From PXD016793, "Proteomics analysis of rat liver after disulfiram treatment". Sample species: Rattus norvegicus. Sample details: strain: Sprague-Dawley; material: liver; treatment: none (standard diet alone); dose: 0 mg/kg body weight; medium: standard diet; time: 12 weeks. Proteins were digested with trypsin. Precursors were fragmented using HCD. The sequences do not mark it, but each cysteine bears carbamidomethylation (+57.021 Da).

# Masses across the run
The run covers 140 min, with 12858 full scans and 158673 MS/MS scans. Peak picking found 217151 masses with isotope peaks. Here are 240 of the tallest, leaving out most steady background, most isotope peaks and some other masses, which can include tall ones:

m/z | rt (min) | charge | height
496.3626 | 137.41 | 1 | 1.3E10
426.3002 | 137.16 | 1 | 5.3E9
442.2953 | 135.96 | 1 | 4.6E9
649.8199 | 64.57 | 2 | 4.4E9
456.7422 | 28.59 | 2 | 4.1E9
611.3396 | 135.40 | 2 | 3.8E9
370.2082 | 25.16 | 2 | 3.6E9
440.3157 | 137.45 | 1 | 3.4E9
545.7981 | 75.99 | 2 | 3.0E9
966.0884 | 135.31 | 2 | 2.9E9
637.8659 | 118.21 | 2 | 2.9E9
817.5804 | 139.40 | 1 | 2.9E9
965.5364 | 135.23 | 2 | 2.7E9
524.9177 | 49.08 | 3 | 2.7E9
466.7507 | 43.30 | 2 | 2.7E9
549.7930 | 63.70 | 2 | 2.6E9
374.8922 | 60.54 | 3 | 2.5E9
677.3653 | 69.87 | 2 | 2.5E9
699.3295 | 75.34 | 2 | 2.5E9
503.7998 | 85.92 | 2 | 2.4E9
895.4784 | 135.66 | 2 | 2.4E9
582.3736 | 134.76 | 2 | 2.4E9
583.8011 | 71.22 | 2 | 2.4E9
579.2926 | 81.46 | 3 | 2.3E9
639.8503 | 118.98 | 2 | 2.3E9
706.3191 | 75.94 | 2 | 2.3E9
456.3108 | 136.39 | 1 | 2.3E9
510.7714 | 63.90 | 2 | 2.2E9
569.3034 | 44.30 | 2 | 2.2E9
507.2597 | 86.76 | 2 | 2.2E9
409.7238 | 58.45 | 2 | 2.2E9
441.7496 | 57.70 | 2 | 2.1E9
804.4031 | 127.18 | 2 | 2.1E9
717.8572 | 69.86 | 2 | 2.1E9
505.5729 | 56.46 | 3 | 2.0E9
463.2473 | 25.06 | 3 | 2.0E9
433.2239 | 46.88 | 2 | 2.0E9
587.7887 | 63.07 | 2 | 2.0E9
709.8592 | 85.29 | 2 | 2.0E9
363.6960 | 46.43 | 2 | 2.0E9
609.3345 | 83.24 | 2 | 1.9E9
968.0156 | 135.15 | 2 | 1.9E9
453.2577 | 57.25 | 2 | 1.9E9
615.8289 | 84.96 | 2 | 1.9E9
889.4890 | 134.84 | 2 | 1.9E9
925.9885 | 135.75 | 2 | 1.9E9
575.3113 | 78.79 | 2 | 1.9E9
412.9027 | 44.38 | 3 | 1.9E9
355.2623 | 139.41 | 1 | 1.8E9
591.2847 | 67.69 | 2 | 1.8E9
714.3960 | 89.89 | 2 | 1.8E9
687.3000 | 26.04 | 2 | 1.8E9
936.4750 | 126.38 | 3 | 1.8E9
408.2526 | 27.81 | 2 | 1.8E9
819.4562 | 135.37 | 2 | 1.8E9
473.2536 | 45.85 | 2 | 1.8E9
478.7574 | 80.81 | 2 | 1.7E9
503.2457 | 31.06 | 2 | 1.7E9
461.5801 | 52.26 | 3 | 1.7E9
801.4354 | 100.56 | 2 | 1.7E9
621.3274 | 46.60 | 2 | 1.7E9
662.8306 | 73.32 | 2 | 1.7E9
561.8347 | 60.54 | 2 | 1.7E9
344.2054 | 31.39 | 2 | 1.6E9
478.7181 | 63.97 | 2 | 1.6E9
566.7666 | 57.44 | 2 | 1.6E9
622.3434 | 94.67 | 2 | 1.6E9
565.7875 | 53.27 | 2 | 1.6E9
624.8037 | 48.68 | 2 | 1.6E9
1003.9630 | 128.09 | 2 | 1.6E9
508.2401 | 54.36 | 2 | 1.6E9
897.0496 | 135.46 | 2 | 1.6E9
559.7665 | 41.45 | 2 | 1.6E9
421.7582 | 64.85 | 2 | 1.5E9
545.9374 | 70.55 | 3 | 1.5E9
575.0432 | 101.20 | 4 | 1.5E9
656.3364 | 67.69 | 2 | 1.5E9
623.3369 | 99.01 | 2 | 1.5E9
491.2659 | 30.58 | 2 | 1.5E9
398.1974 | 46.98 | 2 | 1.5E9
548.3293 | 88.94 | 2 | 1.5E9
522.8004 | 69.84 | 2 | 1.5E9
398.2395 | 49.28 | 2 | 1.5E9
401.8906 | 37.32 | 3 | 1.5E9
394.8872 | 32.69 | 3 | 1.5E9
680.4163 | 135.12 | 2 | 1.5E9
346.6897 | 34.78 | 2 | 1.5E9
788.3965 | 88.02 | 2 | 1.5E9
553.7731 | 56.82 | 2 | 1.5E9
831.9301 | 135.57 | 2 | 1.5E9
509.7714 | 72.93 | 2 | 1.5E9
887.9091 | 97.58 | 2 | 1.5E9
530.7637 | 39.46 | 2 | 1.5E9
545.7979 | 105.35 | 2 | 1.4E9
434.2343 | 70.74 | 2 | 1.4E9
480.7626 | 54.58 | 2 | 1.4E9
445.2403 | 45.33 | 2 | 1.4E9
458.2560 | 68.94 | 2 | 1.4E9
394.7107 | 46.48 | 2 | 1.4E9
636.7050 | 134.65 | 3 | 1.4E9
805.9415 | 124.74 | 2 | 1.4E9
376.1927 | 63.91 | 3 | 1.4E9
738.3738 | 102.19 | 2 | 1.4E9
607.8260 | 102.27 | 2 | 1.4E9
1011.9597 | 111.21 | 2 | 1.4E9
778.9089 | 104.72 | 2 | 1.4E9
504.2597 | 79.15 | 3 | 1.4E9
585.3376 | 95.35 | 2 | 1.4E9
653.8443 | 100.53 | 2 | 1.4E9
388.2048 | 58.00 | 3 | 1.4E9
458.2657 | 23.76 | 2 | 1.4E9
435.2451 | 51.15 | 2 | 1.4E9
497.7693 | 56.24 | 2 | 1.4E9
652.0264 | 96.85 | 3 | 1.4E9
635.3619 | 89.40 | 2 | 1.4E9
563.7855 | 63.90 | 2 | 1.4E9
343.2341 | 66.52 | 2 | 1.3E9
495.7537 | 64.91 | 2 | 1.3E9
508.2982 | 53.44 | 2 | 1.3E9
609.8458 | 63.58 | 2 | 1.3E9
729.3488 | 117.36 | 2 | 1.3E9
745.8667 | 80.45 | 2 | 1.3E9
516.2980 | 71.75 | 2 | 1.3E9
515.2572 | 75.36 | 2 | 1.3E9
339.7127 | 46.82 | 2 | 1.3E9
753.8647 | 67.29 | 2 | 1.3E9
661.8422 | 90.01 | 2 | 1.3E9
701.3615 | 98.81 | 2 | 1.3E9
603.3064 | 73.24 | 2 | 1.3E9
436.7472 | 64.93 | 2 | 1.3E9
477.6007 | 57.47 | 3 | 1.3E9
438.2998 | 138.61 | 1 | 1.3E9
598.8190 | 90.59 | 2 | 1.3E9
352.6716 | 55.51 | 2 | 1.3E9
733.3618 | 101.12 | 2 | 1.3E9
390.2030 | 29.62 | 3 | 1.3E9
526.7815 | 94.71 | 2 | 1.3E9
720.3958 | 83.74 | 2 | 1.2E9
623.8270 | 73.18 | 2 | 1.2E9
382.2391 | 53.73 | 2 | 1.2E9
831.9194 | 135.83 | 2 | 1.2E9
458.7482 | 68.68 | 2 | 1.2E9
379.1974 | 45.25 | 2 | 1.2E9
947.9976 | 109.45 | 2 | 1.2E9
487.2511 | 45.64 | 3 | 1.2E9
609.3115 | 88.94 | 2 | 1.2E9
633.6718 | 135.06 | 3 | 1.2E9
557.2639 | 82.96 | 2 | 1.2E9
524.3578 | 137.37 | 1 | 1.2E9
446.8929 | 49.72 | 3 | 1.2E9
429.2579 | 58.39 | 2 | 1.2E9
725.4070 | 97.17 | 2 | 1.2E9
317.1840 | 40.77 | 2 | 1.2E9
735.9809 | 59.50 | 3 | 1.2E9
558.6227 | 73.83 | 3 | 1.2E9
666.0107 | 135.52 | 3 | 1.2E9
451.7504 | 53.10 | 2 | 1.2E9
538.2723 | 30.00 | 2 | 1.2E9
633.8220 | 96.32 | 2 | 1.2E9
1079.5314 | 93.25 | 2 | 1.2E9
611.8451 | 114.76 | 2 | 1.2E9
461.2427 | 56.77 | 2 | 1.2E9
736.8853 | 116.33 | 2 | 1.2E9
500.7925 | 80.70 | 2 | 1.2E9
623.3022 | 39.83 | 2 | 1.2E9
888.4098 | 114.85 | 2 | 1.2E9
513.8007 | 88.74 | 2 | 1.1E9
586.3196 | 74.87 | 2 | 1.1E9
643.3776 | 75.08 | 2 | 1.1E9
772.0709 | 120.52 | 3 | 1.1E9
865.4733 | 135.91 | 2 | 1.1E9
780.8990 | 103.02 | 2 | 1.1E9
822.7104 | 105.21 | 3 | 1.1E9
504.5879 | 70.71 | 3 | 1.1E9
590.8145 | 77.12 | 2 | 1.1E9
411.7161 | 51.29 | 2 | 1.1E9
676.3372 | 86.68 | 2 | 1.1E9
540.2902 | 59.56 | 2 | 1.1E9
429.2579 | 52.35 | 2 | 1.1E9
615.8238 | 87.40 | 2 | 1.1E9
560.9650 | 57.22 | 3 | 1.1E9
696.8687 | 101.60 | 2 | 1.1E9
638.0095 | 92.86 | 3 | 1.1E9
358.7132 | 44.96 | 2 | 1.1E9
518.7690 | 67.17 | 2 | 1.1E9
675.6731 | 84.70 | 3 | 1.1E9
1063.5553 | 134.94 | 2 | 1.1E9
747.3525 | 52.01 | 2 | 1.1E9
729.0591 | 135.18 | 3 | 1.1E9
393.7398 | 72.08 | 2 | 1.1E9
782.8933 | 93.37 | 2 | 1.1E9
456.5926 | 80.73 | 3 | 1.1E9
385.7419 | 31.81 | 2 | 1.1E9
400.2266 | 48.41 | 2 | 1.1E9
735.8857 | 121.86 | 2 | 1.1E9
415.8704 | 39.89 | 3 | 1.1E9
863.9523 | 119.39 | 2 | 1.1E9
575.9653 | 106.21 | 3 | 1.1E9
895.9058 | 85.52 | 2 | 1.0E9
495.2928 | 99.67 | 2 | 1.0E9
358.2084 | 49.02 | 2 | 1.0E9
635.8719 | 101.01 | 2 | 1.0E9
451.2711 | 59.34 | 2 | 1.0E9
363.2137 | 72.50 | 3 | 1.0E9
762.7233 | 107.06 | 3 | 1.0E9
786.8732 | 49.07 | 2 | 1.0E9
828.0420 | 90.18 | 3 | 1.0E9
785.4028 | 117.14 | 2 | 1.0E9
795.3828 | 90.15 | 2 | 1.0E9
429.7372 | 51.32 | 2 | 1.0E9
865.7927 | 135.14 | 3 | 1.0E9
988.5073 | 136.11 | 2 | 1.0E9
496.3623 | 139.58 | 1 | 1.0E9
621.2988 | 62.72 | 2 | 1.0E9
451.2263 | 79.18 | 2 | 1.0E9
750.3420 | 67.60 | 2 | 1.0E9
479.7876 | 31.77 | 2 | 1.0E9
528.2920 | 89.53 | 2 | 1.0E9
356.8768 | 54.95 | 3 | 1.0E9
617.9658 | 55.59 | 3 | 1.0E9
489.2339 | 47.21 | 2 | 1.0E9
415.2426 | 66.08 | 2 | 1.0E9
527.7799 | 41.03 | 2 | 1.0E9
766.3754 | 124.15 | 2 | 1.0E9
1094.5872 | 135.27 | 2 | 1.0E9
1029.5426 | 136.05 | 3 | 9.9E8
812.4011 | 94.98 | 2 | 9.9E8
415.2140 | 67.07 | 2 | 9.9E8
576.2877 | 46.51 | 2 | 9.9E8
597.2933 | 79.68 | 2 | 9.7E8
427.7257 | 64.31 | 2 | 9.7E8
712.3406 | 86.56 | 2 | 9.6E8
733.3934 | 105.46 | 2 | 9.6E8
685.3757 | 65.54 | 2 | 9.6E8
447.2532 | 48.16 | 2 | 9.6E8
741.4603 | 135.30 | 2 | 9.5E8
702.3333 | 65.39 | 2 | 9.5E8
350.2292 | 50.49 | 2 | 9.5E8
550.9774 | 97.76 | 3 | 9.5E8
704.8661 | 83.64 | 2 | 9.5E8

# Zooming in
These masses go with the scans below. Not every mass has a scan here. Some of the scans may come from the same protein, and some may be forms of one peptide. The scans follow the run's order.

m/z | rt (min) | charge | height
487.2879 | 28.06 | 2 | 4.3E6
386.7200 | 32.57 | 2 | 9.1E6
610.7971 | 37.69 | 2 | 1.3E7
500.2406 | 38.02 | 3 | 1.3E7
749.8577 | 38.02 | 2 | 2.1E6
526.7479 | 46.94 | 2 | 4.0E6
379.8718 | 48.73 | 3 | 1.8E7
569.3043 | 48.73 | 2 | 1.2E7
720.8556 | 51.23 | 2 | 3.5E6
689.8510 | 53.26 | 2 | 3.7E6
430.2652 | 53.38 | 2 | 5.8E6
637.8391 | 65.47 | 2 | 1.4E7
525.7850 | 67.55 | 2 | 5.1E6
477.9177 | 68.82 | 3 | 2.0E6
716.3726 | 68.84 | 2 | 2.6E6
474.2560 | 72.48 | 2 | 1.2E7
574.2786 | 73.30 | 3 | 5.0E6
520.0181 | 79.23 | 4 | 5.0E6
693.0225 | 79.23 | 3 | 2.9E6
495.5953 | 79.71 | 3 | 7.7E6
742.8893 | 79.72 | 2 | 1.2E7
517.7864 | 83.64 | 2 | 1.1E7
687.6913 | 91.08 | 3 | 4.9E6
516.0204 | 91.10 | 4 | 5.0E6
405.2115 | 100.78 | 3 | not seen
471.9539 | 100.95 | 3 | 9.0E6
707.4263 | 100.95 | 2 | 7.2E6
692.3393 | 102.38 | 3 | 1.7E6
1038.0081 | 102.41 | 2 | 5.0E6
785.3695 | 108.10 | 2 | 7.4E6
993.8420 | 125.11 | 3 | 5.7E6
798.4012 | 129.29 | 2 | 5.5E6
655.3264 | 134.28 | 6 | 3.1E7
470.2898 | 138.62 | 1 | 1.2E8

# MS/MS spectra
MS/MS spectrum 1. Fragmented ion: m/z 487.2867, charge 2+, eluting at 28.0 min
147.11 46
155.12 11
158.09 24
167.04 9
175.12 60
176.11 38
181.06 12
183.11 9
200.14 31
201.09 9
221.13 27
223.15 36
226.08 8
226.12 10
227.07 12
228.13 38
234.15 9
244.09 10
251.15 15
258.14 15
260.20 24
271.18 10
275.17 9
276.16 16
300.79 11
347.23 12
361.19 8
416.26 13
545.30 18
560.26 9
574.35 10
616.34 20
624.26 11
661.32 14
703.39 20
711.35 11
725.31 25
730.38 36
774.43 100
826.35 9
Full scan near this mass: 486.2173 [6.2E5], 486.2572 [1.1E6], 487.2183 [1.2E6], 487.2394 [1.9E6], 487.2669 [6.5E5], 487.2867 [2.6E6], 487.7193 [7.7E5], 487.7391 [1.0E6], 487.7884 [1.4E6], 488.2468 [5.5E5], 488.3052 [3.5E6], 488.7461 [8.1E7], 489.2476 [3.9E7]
Marked peaks:
y(1)+ +K	147.11
y(2)+ +L	260.20
y(3)+ +S	347.23
y(5)+ +VQ	574.35
y(6)+ +E	703.39
y(7)+ +A	774.43
b(2)+ +AK	200.14
b(3)+ +A	271.18
b(2)-NH3+	183.11
Likeliest peptide: AKAEVQSLK, 99%

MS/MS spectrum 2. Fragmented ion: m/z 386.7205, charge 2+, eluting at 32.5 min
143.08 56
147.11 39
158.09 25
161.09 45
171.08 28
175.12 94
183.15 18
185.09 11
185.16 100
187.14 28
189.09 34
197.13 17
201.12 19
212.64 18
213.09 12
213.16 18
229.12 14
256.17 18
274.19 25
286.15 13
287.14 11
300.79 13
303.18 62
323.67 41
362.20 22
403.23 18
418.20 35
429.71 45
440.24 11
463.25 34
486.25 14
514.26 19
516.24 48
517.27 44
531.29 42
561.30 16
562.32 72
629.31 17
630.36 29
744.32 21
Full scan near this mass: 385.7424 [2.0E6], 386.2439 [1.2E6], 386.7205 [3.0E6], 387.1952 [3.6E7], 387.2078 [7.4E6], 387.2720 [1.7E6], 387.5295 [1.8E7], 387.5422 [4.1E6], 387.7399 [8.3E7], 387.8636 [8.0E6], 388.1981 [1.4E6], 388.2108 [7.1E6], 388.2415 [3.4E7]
Marked peaks:
y(1)+ +R	175.12
y(2)+ +Q	303.18
y(3)+ +D	418.20
y(4)+ +V	517.27
y(5)+ +L	630.36
b(2)+ +AA	143.08
b(3)+ +L	256.17
y(1)-NH3+	158.09
y(2)-NH3+	286.15
Likeliest peptide: AALVDQR, 98%

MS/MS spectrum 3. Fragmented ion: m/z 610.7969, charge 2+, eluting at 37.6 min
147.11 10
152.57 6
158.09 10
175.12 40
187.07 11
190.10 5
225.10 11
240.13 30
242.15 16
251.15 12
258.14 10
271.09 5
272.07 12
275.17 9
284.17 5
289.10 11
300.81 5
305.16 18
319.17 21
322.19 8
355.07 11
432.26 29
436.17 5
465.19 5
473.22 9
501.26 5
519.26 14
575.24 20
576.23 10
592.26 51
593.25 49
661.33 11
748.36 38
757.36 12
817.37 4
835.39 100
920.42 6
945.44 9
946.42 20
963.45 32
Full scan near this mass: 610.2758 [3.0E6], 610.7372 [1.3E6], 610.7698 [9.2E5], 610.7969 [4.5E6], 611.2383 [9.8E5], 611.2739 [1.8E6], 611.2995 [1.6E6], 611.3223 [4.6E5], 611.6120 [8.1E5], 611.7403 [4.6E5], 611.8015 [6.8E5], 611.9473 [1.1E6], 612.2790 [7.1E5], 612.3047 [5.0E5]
Marked peaks:
y(1)+ +R	175.12
y(3)+ +GS	319.17
y(4)+ +L	432.26
y(6)+ +ND	661.33
y(7)+ +S	748.36
y(8)+ +S	835.39
y(9)+ +Q	963.45
b(3)+ +GSL	258.14
y(1)-NH3+	158.09
y(8)-H2O+	817.37
y(9)-H2O+	945.44
y(9)-NH3+	946.42
y(9)-H2O++	473.22
b(3)-H2O+	240.13
int. LQ	242.15
Likeliest peptide: GSLQSSNDLGSR, 99%

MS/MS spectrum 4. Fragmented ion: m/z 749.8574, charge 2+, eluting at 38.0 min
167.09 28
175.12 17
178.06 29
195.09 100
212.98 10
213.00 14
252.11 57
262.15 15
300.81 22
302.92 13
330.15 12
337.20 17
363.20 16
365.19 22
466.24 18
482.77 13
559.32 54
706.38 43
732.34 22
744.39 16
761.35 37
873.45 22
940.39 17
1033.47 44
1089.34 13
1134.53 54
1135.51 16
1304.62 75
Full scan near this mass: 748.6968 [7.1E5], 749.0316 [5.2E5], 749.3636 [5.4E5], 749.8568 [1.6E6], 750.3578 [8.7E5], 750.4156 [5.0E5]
Marked peaks:
y(1)+ +R	175.12
y(2)+ +S	262.15
y(3)+ +T	363.20
y(5)+ +PV	559.32
y(7)+ +GQ	744.39
y(8)+ +E	873.45
y(9)+ +C	1033.47
y(10)+ +T	1134.53
y(12)+ +GL	1304.62
b(2)+ +GH	195.09
b(3)+ +G	252.11
b(4)+ +L	365.19
b(5)+ +T	466.24
b(9)+	940.39
a(2)+	167.09
a(4)+	337.20
Likeliest peptide: GHGLTCEGQPVTSR, 99%

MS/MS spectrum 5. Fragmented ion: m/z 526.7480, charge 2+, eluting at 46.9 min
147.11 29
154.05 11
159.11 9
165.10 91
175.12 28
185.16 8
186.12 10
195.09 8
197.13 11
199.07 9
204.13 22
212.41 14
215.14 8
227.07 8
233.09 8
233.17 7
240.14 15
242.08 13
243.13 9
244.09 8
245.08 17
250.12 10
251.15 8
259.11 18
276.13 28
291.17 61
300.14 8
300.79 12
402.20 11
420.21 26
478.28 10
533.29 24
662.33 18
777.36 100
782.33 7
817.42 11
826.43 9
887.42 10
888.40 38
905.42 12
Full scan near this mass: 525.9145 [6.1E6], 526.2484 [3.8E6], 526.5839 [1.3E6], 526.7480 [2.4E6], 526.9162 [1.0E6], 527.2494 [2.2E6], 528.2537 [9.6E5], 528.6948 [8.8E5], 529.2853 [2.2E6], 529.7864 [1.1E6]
Marked peaks:
y(1)+ +K	147.11
y(2)+ +G	204.13
y(3)+ +S	291.17
y(4)+ +E	420.21
y(5)+ +L	533.29
y(6)+ +E	662.33
y(7)+ +D	777.36
y(8)+ +Q	905.42
b(2)+ +FQ	276.13
y(2)-H2O+	186.12
y(4)-H2O+	402.20
y(8)-H2O+	887.42
y(8)-NH3+	888.40
b(2)-NH3+	259.11
int. EL-CO	215.14
int. DE-H2O	227.07
int. EL	243.13
int. QD	244.09
int. DE	245.08
Likeliest peptide: FQDELESGK, 99%

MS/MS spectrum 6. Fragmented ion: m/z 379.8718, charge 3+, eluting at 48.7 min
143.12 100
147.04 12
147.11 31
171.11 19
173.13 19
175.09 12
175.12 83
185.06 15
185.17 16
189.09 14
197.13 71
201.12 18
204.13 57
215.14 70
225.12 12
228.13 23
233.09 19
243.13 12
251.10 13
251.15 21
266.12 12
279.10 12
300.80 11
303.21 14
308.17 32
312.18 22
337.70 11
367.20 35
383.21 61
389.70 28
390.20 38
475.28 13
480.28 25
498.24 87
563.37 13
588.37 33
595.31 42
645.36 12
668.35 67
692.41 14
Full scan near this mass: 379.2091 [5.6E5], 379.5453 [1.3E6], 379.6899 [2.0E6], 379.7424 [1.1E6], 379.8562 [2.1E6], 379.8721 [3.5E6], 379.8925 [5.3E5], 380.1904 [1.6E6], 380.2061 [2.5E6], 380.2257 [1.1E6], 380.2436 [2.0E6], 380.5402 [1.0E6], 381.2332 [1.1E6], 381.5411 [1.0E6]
Marked peaks:
y(1)+ +R	175.12
y(2)+ +H	312.18
y(3)+ +A	383.21
y(4)+ +D	498.24
y(6)+ +GI	668.35
b(2)+ +EI	243.13
y(7)-H2O++	389.70
y(7)-NH3++	390.20
b(2)-H2O+	225.12
a(2)+	215.14
Likeliest peptide: EIVQGIDAHR, 99%

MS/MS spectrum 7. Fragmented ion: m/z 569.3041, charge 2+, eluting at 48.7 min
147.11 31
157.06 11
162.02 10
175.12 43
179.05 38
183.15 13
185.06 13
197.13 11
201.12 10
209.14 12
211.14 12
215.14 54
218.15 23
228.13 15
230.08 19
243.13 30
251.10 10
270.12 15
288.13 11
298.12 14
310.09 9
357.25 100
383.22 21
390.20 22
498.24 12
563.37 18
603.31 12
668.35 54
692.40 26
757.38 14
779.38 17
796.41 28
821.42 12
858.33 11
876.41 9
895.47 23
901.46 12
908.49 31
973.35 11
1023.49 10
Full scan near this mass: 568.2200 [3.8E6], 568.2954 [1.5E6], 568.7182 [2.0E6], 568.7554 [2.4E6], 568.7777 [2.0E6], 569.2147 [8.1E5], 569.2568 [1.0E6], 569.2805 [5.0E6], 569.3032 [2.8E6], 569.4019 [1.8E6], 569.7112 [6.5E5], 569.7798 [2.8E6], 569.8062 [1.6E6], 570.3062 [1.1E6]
The same neutral mass as scan 6, at another charge and at about the same time. Recurring here: scan 6's b(2)+, y(1)+, y(3)+, y(4)+ and y(6)+.
Marked peaks:
y(1)+ +R	175.12
y(3)+ +AH	383.22
y(4)+ +D	498.24
y(6)+ +GI	668.35
y(7)+ +Q	796.41
y(8)+ +V	895.47
b(2)+ +EI	243.13
y(7)-NH3+	779.38
y(7)-NH3++	390.20
a(2)+	215.14
Likeliest peptide: EIVQGIDAHR, 99%

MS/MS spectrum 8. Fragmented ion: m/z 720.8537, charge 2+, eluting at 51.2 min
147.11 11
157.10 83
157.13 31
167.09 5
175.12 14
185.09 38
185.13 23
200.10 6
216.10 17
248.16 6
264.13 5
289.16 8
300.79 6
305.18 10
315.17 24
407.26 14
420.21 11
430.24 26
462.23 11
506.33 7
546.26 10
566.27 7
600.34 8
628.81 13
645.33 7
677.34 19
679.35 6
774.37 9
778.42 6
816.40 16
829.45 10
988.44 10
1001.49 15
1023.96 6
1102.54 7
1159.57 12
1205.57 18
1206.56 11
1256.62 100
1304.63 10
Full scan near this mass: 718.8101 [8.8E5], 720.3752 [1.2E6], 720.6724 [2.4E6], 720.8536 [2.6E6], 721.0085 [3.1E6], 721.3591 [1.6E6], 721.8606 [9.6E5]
Marked peaks:
y(1)+ +R	175.12
y(4)+ +PAS	430.24
y(6)+ +GL	600.34
y(8)+ +TQ	829.45
y(10)+ +GD	1001.49
y(11)+ +T	1102.54
y(12)+ +G	1159.57
y(13)+ +P	1256.62
y(13)++	628.81
y(14)++ +P	677.34
b(2)+ +SP	185.09
b(3)-H2O+	264.13
a(2)+	157.10
int. GTG	216.10
Likeliest peptide: SPPGTGDTQGLPASR, 90%

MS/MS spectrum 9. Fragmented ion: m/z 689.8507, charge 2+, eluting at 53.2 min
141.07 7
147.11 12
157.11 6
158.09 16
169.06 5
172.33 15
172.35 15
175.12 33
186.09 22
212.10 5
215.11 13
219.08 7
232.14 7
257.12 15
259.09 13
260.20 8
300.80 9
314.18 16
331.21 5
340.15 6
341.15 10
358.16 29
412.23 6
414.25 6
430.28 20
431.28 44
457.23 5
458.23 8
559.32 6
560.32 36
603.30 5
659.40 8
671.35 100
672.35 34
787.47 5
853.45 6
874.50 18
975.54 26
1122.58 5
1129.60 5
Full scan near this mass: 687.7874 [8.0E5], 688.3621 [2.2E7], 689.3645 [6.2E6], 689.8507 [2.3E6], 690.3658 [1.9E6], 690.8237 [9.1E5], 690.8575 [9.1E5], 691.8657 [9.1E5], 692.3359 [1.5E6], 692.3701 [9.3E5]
Marked peaks:
y(1)+ +K	147.11
y(2)+ +L	260.20
y(6)+	659.40
y(7)+ +Q	787.47
y(8)+ +S	874.50
y(9)+ +T	975.54
y(10)+ +M[Oxidation]	1122.58
b(2)+ +AN	186.09
b(3)+ +A	257.12
b(2)-NH3+	169.06
a(2)+	158.09
Likeliest peptide: ANAM[Oxidation]TSQTQGLLK, 99%

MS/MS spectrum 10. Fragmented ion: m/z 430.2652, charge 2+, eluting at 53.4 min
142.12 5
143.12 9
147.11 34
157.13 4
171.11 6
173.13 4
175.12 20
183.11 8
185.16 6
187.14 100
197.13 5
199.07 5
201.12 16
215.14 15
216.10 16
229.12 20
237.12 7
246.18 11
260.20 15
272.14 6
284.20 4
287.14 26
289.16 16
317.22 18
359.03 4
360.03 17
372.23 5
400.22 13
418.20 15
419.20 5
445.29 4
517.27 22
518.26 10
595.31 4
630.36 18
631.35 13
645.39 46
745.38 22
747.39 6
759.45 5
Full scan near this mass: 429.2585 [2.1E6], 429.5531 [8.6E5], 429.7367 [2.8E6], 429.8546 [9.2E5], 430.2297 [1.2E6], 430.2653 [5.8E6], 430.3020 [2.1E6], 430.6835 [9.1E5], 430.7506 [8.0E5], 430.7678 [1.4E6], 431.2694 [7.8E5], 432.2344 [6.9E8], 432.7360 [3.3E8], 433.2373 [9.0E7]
Marked peaks:
y(1)+ +K	147.11
y(2)+ +V	246.18
y(6)+	645.39
b(2)+ +TL	215.14
b(2)-H2O+	197.13
a(2)+	187.14
int. AIV	284.20
int. SQA	287.14
int. LSQA	400.22
Likeliest peptide: TLSQAIVK, 35% or another sequence or form, 65%

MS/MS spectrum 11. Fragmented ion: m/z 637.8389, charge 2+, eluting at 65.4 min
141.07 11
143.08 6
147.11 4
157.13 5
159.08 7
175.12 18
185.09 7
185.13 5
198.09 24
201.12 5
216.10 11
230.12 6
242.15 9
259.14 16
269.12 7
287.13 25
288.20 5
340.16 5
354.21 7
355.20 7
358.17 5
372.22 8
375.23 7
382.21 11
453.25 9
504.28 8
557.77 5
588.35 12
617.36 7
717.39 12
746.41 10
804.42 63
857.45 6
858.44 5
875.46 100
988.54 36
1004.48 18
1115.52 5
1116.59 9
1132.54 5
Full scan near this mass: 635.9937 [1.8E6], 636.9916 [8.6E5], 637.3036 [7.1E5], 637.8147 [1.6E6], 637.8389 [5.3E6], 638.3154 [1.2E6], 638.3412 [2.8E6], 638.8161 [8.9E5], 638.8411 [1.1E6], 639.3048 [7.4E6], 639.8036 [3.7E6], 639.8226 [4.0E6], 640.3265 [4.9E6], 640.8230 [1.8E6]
Marked peaks:
y(1)+ +R	175.12
y(2)+ +L	288.20
y(5)+ +TQA	588.35
y(6)+ +E	717.39
y(7)+ +S	804.42
y(8)+ +A	875.46
y(9)+ +L	988.54
y(11)+ +GA	1116.59
b(2)+ +GT	159.08
b(3)+ +G	216.10
b(4)+ +A	287.13
y(8)-H2O+	857.45
y(8)-NH3+	858.44
b(2)-H2O+	141.07
b(3)-H2O+	198.09
b(4)-H2O+	269.12
b(5)-H2O+	382.21
b(6)-H2O+	453.25
a(4)+	259.14
int. AL-CO	157.13
int. AL	185.13
int. TQ	230.12
int. GAL	242.15
Likeliest peptide: GTGALASETQALR, 99%
Apparently also in the isolation window: AAQEEELESLR (2+, m/z 637.81): b(2)+ 143.08, y(3)+ 375.23, y(4)+ 504.28, y(5)+ 617.36, y(6)+ 746.41, y(8)+ 1004.48

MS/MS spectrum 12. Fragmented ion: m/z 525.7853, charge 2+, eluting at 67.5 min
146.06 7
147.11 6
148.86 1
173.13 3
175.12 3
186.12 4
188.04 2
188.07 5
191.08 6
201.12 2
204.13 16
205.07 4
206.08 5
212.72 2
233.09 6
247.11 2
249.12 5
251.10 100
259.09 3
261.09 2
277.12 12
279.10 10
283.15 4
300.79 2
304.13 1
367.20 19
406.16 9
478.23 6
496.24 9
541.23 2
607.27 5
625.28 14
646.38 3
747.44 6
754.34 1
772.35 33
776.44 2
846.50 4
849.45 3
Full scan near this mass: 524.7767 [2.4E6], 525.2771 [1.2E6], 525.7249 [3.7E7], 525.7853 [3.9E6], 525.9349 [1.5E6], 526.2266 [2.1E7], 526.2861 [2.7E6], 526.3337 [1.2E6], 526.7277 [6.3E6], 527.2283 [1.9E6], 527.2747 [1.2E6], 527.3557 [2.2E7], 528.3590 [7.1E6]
Marked peaks:
y(1)+ +R	175.12
y(6)+	646.38
y(7)+ +T	747.44
y(8)+ +V	846.50
b(2)+ +GM[Oxidation]	205.07
b(3)+ +V	304.13
Likeliest peptide: GM[Oxidation]VTGLTLSR, 90%
Apparently also in the isolation window: DYFEEYGK (2+, m/z 525.72): y(1)+ 147.11, y(2)+ 204.13, b(2)+ 279.10, y(3)+ 367.20, y(4)+ 496.24, y(5)+ 625.28, y(6)+ 772.35

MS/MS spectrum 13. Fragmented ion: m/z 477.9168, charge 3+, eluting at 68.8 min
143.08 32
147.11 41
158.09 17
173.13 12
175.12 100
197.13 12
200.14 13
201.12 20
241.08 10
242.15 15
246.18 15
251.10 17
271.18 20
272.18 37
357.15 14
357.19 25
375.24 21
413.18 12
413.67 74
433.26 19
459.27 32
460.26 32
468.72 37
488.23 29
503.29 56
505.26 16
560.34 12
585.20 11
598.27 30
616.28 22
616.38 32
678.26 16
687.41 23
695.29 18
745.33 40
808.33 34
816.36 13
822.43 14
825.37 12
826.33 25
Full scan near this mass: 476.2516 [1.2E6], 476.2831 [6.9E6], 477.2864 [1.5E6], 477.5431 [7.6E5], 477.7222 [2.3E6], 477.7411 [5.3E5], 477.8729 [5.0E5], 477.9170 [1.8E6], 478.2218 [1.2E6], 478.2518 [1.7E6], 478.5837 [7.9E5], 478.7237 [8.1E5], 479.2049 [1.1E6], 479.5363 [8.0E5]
Marked peaks:
y(1)+ +R	175.12
y(3)+ +SL	375.24
y(4)+ +Q	503.29
y(5)+ +I	616.38
y(6)+ +A	687.41
b(3)+ +RAE	357.19
b(4)+ +M	488.23
b(5)+ +Q	616.28
b(6)+ +E	745.33
b(7)+ +A	816.36
y(1)-NH3+	158.09
y(2)-NH3+	271.18
b(5)-H2O+	598.27
int. SL-CO	173.13
int. SL	201.12
int. IQ	242.15
Likeliest peptide: RAEMQEAIQSLR, 99%

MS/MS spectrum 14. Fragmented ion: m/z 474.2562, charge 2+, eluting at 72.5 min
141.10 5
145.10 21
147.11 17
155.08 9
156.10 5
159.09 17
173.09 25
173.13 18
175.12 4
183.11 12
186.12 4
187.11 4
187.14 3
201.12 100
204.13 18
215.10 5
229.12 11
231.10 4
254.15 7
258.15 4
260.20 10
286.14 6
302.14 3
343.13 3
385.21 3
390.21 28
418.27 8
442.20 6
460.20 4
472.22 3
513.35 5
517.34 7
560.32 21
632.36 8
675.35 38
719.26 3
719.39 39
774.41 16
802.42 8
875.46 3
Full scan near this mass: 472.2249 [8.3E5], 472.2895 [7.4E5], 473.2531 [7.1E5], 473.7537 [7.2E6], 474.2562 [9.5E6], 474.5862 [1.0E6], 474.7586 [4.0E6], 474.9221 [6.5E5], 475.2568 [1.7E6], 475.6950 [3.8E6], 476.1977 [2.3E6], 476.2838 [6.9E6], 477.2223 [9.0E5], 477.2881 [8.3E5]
Marked peaks:
y(1)+ +K	147.11
y(2)+ +L	260.20
y(4)+ +SA	418.27
y(5)+ +V	517.34
y(6)+ +D	632.36
y(7)+ +S	719.39
b(2)+ +DL	229.12
a(2)+	201.12
int. VSA	258.15
int. SDV	302.14
Likeliest peptide: DLSDVSALK, 99%

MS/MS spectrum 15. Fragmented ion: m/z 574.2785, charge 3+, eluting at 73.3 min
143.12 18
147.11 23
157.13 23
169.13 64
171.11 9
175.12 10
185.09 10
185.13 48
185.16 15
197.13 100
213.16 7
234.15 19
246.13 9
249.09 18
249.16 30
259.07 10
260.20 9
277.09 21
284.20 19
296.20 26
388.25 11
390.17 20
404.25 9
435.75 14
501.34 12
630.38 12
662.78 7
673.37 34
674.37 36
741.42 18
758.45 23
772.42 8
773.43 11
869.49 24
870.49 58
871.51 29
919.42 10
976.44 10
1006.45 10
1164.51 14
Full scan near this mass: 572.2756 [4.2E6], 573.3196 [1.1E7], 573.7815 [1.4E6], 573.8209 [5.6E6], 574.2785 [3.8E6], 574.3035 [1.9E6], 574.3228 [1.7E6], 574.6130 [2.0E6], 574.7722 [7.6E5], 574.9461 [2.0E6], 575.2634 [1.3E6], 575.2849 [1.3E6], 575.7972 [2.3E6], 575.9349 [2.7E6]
Marked peaks:
y(1)+ +K	147.11
y(2)+ +S	234.15
y(4)+ +GI	404.25
y(8)+	919.42
y(9)+ +S	1006.45
y(11)+ +GT	1164.51
y(12)++ +C	662.78
b(2)+ +LA	185.13
b(3)+ +V	284.20
a(2)+	157.13
Likeliest peptide: LAVICGTSSCHMGISK, 99%
Apparently also in the isolation window: M[Oxidation]ELQEIQLK (2+, m/z 574.31): y(2)+ 260.20, b(2)+ 277.09, y(3)+ 388.25, b(3)+ 390.17, y(4)+ 501.34, y(5)+ 630.38, y(6)+ 758.45

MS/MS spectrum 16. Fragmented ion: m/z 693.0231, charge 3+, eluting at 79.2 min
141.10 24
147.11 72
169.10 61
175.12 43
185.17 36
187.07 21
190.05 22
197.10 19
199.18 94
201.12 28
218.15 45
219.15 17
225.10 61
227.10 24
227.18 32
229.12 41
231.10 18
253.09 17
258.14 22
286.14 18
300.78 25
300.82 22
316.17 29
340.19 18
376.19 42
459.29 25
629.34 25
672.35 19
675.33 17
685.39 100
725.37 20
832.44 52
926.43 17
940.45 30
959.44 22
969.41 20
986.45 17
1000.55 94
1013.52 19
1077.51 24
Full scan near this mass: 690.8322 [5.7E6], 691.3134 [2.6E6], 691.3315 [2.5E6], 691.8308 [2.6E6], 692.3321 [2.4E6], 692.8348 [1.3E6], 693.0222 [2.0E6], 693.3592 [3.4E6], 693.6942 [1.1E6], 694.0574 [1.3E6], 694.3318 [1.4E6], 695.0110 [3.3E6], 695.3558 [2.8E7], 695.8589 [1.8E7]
Marked peaks:
y(1)+ +K	147.11
y(2)+ +A	218.15
y(4)+ +LQ	459.29
y(6)+ +PE	685.39
y(9)+ +PAF	1000.55
b(2)+ +LI	227.18
b(6)+	725.37
b(8)+ +QS	940.45
b(9)+ +H	1077.51
y(2)-NH3+	201.12
b(9)-CH4SO+	1013.52
a(2)+	199.18
int. PA-CO	141.10
int. PA	169.10
int. SH-CO	197.10
int. SH	225.10
int. PE	227.10
int. ID	229.12
int. DH	253.09
int. PAF	316.17
int. PEL	340.19
y(2)+ isotope	219.15
Likeliest peptide: LIDHM[Oxidation]VQSHPAFPELQAK, 90%

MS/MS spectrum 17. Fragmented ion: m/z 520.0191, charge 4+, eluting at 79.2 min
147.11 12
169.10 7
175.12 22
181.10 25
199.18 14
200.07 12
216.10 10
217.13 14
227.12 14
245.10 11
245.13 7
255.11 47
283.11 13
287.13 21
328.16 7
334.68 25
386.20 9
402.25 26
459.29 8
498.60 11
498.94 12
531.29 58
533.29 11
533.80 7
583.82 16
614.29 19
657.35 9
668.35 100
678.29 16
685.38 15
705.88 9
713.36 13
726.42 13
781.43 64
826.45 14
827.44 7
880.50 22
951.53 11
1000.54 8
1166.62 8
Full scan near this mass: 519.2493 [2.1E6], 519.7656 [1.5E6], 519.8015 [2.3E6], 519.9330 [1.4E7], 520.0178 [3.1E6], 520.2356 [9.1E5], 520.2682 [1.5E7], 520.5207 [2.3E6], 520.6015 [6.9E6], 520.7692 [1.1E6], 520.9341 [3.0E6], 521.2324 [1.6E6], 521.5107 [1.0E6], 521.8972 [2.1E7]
The same neutral mass as scan 16, in a different charge state and at about the same time. Recurring here: scan 16's y(1)+, y(4)+, y(6)+ and y(9)+.
Marked peaks:
y(1)+ +K	147.11
y(4)+ +LQA	459.29
y(6)+ +PE	685.38
y(9)+ +PAF	1000.54
y(6)-NH3++	334.68
y(12)-NH3++	668.35
b(11)-H2O++	614.29
a(2)+	199.18
Likeliest peptide: LIDHM[Oxidation]VQSHPAFPELQAK, 60% or another sequence or form, 40%
Apparently also in the isolation window: M[Oxidation]PFTNAVIHEVQR (3+, m/z 519.93): y(1)+ 175.12, b(2)+ 245.10, y(3)+ 402.25, y(4)+ 531.29, b(6)+ 678.29, y(6)+ 781.43, y(7)+ 880.50

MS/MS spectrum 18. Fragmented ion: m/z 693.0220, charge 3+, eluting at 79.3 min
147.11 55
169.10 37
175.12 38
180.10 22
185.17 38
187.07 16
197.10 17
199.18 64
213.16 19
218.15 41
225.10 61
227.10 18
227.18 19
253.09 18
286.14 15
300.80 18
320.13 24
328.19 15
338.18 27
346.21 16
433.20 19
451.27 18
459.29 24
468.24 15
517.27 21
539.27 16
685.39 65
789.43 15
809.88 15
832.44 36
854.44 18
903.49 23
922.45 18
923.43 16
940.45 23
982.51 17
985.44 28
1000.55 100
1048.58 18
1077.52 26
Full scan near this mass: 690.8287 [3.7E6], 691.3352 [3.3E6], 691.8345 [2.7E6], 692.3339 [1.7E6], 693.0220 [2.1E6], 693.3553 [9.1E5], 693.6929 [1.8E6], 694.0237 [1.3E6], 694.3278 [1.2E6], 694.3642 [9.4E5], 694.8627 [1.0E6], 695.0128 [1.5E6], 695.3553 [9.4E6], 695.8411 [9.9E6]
The same precursor as scan 16 and at about the same time. Shared peaks include scan 16's b(2)+, b(8)+, b(9)+, y(1)+, y(2)+, y(4)+, y(6)+ and y(9)+.
Marked peaks:
y(1)+ +K	147.11
y(2)+ +A	218.15
y(3)+ +Q	346.21
y(4)+ +L	459.29
y(6)+ +PE	685.39
y(7)+ +F	832.44
y(8)+ +A	903.49
y(9)+ +P	1000.55
b(2)+ +LI	227.18
b(8)+	940.45
b(9)+ +H	1077.52
b(9)++	539.27
b(14)++	809.88
b(7)-CH4SO+	789.43
b(8)-H2O+	922.45
b(8)-NH3+	923.43
a(2)+	199.18
int. PA	169.10
int. SH-CO	197.10
int. SH	225.10
int. PE	227.10
int. DH	253.09
Likeliest peptide: LIDHM[Oxidation]VQSHPAFPELQAK, 99%

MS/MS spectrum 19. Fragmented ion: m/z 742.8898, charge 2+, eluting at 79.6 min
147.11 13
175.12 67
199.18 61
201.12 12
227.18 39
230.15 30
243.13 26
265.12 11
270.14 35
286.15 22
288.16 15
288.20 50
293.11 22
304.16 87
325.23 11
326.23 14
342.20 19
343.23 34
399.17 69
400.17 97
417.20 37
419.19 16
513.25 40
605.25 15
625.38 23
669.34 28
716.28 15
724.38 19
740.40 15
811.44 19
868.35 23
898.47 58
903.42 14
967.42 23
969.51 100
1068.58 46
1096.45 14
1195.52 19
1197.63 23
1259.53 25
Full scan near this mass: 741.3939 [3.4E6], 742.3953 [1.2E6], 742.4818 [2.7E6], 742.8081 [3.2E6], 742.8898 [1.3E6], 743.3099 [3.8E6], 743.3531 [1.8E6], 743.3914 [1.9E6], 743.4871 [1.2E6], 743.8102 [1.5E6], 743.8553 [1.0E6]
Marked peaks:
y(1)+ +R	175.12
y(2)+ +L	288.20
y(5)+ +IHS	625.38
y(6)+ +D	740.40
y(7)+ +A	811.44
y(8)+ +S	898.47
y(9)+ +A	969.51
y(10)+ +V	1068.58
y(11)+ +E	1197.63
b(3)+ +SSL	288.16
b(4)+ +E	417.20
b(3)-H2O+	270.14
int. LEV	342.20
Likeliest peptide: SSLEVASADIHSLR, 99%

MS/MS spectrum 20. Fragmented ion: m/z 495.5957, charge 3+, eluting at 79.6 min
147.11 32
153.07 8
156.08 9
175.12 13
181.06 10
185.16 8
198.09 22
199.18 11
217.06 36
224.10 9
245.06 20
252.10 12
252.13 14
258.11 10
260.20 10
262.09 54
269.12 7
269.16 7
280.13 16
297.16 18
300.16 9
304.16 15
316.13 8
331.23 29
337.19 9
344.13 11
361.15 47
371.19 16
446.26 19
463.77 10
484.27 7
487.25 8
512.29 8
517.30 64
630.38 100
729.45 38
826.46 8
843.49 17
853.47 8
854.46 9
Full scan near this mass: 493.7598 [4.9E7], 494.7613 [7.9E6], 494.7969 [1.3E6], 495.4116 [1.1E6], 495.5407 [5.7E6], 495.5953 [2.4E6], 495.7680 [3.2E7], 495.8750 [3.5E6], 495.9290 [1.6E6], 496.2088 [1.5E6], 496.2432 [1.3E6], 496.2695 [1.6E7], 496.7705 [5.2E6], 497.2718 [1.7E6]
Marked peaks:
y(1)+ +R	175.12
y(4)+ +HSL	512.29
Likeliest peptide: SSLEVASADIHSLR, 60% or another sequence or form, 40%
Apparently also in the isolation window: M[Oxidation]NVLADALK (2+, m/z 495.77): y(1)+ 147.11, y(2)+ 260.20, b(2)+ 262.09, y(3)+ 331.23, b(3)+ 361.15, y(4)+ 446.26, y(5)+ 517.30, y(6)+ 630.38, y(7)+ 729.45, y(8)+ 843.49

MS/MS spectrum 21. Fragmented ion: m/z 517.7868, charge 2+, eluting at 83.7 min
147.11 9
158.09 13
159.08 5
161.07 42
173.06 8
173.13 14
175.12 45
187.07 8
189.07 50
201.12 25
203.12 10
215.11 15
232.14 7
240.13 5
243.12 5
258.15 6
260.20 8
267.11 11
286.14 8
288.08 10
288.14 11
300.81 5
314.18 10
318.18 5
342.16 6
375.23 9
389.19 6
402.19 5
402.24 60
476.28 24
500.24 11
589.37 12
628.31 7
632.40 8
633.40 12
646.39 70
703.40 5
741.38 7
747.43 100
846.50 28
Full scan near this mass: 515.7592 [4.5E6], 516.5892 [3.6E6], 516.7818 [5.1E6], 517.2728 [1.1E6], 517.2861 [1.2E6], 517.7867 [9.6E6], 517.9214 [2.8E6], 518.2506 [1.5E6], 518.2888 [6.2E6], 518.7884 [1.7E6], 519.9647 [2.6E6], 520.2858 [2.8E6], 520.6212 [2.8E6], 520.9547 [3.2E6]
Compared with scan 12, the neutral mass is about 16.00 Da lighter. The peaks in common include that scan's y(1)+, y(6)+, y(7)+ and y(8)+. Shifted by that mass: scan 12's b(2)+ to 189.07, b(3)+ to 288.14.
Marked peaks:
y(1)+ +R	175.12
y(3)+ +LS	375.23
y(4)+ +T	476.28
y(5)+ +L	589.37
y(6)+ +G	646.39
y(7)+ +T	747.43
y(8)+ +V	846.50
b(2)+ +GM	189.07
b(3)+ +V	288.14
b(4)+ +T	389.19
y(1)-NH3+	158.09
a(2)+	161.07
int. TG	159.08
int. VT-CO	173.13
int. VT	201.12
int. VTG-H2O	240.13
int. VTG	258.15
Likeliest peptide: GMVTGLTLSR, 99%

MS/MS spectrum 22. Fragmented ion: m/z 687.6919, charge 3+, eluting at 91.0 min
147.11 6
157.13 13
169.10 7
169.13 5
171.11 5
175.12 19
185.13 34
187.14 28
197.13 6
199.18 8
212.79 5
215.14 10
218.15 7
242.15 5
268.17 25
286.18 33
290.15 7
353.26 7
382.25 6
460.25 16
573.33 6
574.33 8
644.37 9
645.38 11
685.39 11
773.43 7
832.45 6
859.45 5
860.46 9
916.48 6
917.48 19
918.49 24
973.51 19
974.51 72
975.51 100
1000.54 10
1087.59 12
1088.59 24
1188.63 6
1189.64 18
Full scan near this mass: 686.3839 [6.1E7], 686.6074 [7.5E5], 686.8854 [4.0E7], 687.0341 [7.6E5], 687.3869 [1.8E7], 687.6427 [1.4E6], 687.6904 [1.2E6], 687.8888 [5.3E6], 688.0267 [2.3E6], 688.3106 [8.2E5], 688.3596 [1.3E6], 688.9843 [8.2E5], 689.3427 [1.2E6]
Relative to scan 18, this peptide measures about 15.99 Da lighter. Recurring here: that scan's y(1)+, y(2)+, y(6)+, y(7)+ and y(9)+.
Marked peaks:
y(1)+ +K	147.11
y(2)+ +A	218.15
y(6)+	685.39
y(7)+ +F	832.45
y(9)+ +PA	1000.54
a(2)+	199.18
Likeliest peptide: LIDHMVQSHPAFPELQAK, 90%
Apparently also in the isolation window: LATLGGSQALGLDR (2+, m/z 686.39): y(1)+ 175.12, b(2)+ 185.13, b(3)+ 286.18, y(2)+ 290.15, y(4)+ 460.25, y(5)+ 573.33, y(6)+ 644.37, y(9)+ 916.48, y(10)+ 973.51

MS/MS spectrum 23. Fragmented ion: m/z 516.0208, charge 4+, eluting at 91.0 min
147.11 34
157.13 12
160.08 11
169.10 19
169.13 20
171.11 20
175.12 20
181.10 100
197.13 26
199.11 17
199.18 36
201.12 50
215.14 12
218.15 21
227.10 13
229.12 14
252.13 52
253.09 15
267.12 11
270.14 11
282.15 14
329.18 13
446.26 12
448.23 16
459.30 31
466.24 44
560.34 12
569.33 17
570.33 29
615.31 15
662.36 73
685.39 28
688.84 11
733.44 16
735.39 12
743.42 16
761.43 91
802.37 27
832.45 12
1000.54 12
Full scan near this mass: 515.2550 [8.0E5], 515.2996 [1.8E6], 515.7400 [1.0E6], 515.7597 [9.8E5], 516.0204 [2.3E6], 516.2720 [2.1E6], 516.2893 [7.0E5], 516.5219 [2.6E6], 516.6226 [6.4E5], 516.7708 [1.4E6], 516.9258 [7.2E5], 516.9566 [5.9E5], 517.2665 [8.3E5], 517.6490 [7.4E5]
The same neutral mass as scan 22, in a different charge state and at about the same time. Recurring here: scan 22's y(1)+, y(2)+, y(6)+, y(7)+ and y(9)+.
Marked peaks:
y(1)+ +K	147.11
y(2)+ +A	218.15
y(4)+ +LQ	459.30
y(6)+ +PE	685.39
y(7)+ +F	832.45
y(9)+ +PA	1000.54
b(11)++	615.31
b(12)++ +F	688.84
y(2)-NH3+	201.12
y(3)-NH3+	329.18
y(5)-H2O+	570.33
a(2)+	199.18
Likeliest peptide: LIDHMVQSHPAFPELQAK, 90%

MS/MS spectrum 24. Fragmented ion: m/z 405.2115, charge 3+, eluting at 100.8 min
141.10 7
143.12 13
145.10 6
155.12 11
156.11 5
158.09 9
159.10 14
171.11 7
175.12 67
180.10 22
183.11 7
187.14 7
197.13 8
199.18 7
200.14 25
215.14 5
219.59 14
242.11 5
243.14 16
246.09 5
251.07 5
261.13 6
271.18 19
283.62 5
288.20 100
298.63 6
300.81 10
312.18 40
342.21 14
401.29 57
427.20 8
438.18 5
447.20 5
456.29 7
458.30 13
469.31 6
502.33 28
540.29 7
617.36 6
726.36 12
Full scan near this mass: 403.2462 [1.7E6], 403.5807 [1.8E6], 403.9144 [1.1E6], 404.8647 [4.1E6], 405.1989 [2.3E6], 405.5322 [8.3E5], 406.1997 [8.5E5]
Marked peaks:
y(1)+ +R	175.12
y(2)+ +H	312.18
y(3)+ +D	427.20
y(4)+ +L	540.29
y(5)+ +W	726.36
y(1)-NH3+	158.09
a(2)+	200.14
Likeliest peptide: NIIM[Oxidation]WLDHR, 99%

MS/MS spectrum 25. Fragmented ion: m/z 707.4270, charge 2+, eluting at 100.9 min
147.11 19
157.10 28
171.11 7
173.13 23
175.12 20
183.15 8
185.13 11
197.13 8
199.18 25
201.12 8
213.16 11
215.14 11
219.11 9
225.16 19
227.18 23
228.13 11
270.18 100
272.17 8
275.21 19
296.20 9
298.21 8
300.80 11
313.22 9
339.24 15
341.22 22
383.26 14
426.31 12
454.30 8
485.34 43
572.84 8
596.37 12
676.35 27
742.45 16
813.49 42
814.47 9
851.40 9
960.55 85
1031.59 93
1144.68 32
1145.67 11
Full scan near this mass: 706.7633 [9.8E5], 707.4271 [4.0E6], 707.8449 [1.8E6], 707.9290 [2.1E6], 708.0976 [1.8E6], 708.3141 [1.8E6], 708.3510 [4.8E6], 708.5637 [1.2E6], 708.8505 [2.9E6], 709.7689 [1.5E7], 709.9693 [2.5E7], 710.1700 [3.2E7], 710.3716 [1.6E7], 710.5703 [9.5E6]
Marked peaks:
y(1)+ +K	147.11
y(2)+ +K	275.21
y(4)+ +PI	485.34
y(6)+ +EQ	742.45
y(7)+ +A	813.49
y(8)+ +F	960.55
y(9)+ +A	1031.59
y(10)+ +L	1144.68
y(10)++	572.84
b(2)+ +GV	157.10
b(3)+ +L	270.18
b(4)+ +L	383.26
b(5)+ +A	454.30
y(5)-NH3+	596.37
a(5)+	426.31
int. LA	185.13
int. LL-CO	199.18
int. VL	213.16
int. AF	219.11
int. LL	227.18
int. LLA	298.21
int. PIK	339.24
Likeliest peptide: GVLLAFAEQPIKK, 99%

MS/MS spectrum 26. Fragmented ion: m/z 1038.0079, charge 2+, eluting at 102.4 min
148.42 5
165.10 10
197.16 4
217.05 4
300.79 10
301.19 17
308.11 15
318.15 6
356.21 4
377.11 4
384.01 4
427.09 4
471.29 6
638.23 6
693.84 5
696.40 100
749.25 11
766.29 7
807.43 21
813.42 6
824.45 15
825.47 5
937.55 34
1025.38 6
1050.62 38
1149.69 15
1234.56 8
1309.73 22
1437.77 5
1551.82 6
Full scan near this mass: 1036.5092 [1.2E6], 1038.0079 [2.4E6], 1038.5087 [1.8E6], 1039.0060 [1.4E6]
Marked peaks:
y(3)+ +GPK	301.19
y(5)+ +GL	471.29
y(7)+ +PQ	696.40
y(8)+ +Q	824.45
y(9)+ +L	937.55
y(10)+ +I	1050.62
y(11)+ +V	1149.69
y(12)+ +C	1309.73
y(13)+ +Q	1437.77
y(14)+ +N	1551.82
b(2)+ +FC	308.11
b(5)+ +TDN	638.23
b(6)+ +Q	766.29
b(8)+ +CV	1025.38
y(8)-NH3+	807.43
b(6)-NH3+	749.25
int. CTD	377.11
Likeliest peptide: FCTDNQCVILQPQGLGPK, 99%

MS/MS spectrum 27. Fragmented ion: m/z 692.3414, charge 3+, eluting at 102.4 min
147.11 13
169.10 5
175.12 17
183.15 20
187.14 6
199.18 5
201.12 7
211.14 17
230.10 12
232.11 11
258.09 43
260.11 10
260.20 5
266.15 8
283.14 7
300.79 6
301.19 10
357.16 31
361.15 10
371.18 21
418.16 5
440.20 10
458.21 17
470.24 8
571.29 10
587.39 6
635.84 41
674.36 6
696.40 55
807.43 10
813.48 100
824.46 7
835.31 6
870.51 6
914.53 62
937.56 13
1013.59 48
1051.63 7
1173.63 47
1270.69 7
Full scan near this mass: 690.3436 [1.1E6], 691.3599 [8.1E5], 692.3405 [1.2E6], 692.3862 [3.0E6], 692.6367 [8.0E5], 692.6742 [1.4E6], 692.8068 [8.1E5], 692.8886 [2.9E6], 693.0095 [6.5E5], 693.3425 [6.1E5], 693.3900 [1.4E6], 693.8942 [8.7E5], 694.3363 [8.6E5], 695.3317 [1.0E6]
Same neutral mass as scan 26, in a different charge state and at about the same time. Shared peaks include scan 26's y(3)+, y(7)+, y(8)+ and y(9)+.
Marked peaks:
y(1)+ +K	147.11
y(3)+ +GP	301.19
y(7)+	696.40
y(8)+ +Q	824.46
y(9)+ +L	937.56
y(8)-NH3+	807.43
Likeliest peptide: FCTDNQCVILQPQGLGPK, 90%

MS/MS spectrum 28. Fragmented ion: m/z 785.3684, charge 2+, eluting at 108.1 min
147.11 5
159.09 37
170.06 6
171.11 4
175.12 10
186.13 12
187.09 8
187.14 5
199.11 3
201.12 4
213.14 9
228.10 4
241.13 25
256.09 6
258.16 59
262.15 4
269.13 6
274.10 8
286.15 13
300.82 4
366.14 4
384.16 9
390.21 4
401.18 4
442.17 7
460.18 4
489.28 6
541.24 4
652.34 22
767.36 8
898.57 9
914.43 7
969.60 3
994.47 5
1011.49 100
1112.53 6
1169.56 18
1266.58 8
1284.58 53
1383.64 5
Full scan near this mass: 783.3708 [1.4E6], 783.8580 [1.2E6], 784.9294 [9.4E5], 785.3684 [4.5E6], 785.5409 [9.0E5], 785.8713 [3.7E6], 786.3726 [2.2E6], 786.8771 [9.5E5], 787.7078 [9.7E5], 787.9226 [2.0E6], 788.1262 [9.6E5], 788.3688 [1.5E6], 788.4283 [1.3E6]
Marked peaks:
y(1)+ +R	175.12
y(2)+ +S	262.15
y(3)+ +Q	390.21
y(4)+ +V	489.28
y(5)+ +Y	652.34
y(6)+ +D	767.36
y(7)+ +F	914.43
y(8)+ +P	1011.49
y(9)+ +T	1112.53
y(10)+ +G	1169.56
y(11)+ +D	1284.58
y(12)+ +V	1383.64
b(2)+ +WV	286.15
b(3)+ +D	401.18
y(11)-H2O+	1266.58
b(5)-H2O+	541.24
a(2)+	258.16
int. TP-CO	171.11
int. TP	199.11
int. DGT-H2O	256.09
int. DGT	274.10
Imm-W	159.09
Likeliest peptide: WVDGTPFDYVQSR, 99%

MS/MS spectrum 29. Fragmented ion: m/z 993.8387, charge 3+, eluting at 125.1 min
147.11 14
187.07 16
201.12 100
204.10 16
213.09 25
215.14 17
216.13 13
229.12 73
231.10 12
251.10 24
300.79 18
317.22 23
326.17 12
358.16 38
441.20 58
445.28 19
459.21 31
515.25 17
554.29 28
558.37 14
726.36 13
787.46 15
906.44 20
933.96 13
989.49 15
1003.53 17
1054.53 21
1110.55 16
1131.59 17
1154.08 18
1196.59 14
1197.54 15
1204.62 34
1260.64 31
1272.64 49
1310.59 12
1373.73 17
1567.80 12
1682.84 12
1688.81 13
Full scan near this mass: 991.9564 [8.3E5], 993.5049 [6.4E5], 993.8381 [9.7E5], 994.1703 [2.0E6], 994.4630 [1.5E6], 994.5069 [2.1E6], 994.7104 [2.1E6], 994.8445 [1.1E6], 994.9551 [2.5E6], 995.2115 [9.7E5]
Marked peaks:
y(1)+ +K	147.11
y(3)+ +GL	317.22
y(4)+ +Q	445.28
y(5)+ +I	558.37
y(7)+ +TQ	787.46
y(9)+ +TD	1003.53
y(10)+ +Q	1131.59
y(11)+ +E	1260.64
y(12)+ +L	1373.73
y(14)+ +GH	1567.80
y(17)++ +NAN	933.96
y(19)++ +IQ	1054.53
y(21)++ +AQ	1154.08
y(22)++ +T	1204.62
b(2)+ +DL	229.12
b(3)+ +E	358.16
b(4)+ +T	459.21
y(18)-NH3++	989.49
b(4)-H2O+	441.20
b(5)-H2O+	554.29
b(7)-H2O+	726.36
a(2)+	201.12
int. ET-H2O	213.09
int. TL	215.14
int. ET	231.10
Likeliest peptide: DLETLTAQIQNANGHLEQTDTQIQGLK, 99%

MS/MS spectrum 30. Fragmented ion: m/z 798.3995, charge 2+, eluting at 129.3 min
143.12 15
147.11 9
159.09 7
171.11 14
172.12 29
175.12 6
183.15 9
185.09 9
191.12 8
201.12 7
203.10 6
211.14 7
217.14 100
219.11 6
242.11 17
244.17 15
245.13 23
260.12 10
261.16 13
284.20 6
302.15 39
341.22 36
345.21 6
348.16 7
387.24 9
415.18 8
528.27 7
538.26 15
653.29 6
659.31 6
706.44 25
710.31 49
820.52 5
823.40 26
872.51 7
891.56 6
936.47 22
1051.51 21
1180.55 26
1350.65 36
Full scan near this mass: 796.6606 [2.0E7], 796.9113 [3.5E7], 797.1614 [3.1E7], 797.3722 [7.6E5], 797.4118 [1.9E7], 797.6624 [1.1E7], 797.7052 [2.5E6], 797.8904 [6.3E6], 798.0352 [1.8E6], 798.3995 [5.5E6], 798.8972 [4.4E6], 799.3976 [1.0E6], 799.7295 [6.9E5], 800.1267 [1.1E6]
Marked peaks:
y(1)+ +K	147.11
y(2)+ +N	261.16
y(4)+ +NY	538.26
y(5)+ +D	653.29
y(6)+ +G	710.31
y(7)+ +I	823.40
y(8)+ +L	936.47
y(9)+ +D	1051.51
y(10)+ +E	1180.55
y(12)+ +GL	1350.65
b(2)+ +MI	245.13
b(3)+ +G	302.15
b(6)+ +LED	659.31
a(2)+	217.14
int. IG-CO	143.12
int. IG	171.11
int. IGL	284.20
int. GLED	415.18
Likeliest peptide: MIGLEDLIGDNYNK via the M+1 peak, 99%

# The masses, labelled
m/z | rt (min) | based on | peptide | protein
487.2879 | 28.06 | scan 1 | AKAEVQSLK | Clec4f
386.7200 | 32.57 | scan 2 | AALVDQR | Fggy
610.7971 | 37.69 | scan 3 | GSLQSSNDLGSR | Clec4f
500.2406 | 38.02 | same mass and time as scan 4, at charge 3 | GHGLTCEGQPVTSR | Fggy
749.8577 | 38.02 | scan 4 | GHGLTCEGQPVTSR | Fggy
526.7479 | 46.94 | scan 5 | FQDELESGK | U2surp
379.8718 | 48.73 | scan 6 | EIVQGIDAHR | Fggy
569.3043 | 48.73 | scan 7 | EIVQGIDAHR | Fggy
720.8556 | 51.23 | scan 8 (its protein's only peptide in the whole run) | SPPGTGDTQGLPASR | Retreg3 (rests on one peptide)
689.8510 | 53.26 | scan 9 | ANAM[Oxidation]TSQTQGLLK | Clec4f
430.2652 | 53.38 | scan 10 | TLSQAIVK (only a guess) | U2surp, if the peptide is right
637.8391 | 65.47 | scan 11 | GTGALASETQALR | Clec4f
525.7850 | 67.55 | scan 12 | GM[Oxidation]VTGLTLSR | Fggy
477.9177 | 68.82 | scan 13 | RAEMQEAIQSLR | Clec4f
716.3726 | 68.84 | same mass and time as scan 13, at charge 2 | RAEMQEAIQSLR | Clec4f
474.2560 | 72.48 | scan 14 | DLSDVSALK | Clec4f
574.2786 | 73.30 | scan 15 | LAVICGTSSCHMGISK | Fggy
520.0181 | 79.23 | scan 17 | LIDHM[Oxidation]VQSHPAFPELQAK (uncertain) | Fggy, if the peptide is right
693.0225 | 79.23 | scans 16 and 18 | LIDHM[Oxidation]VQSHPAFPELQAK | Fggy
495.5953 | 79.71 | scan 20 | SSLEVASADIHSLR (uncertain) | Clec4f, if the peptide is right
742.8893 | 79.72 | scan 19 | SSLEVASADIHSLR | Clec4f
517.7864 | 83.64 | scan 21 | GMVTGLTLSR | Fggy
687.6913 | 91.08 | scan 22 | LIDHMVQSHPAFPELQAK | Fggy
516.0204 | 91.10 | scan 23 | LIDHMVQSHPAFPELQAK | Fggy
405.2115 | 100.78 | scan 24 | NIIM[Oxidation]WLDHR | Fggy
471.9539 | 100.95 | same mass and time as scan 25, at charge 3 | GVLLAFAEQPIKK | Fggy
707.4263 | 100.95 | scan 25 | GVLLAFAEQPIKK | Fggy
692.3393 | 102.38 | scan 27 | FCTDNQCVILQPQGLGPK | Clec4f
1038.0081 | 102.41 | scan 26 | FCTDNQCVILQPQGLGPK | Clec4f
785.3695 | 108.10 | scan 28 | WVDGTPFDYVQSR | Clec4f
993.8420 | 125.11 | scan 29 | DLETLTAQIQNANGHLEQTDTQIQGLK | Clec4f
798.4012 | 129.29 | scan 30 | MIGLEDLIGDNYNK via the M+1 peak | Fggy
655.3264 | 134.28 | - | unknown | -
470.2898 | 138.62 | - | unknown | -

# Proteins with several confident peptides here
- Scans 1, 3, 9, 11, 13, 14, 19, 26, 27, 28 and 29: 10 peptides of C-type lectin domain family 4 member F (Clec4f, P10716). These scans cover residues 13-30, 100-111, 160-186, 192-204, 233-244, 280-306, 339-347, 360-368 and 483-495 of its 550 residues. Scan 20 may belong here too.
- Scans 2, 4, 6, 7, 12, 15, 16, 18, 21, 22, 23, 24, 25 and 30: 9 peptides of FGGY carbohydrate kinase domain-containing protein (Fggy, F1LSP9). These scans cover residues 55-74, 99-108, 141-149, 240-253, 306-335, 368-385 and 437-446 of its 582 residues. Scan 17 may belong here too.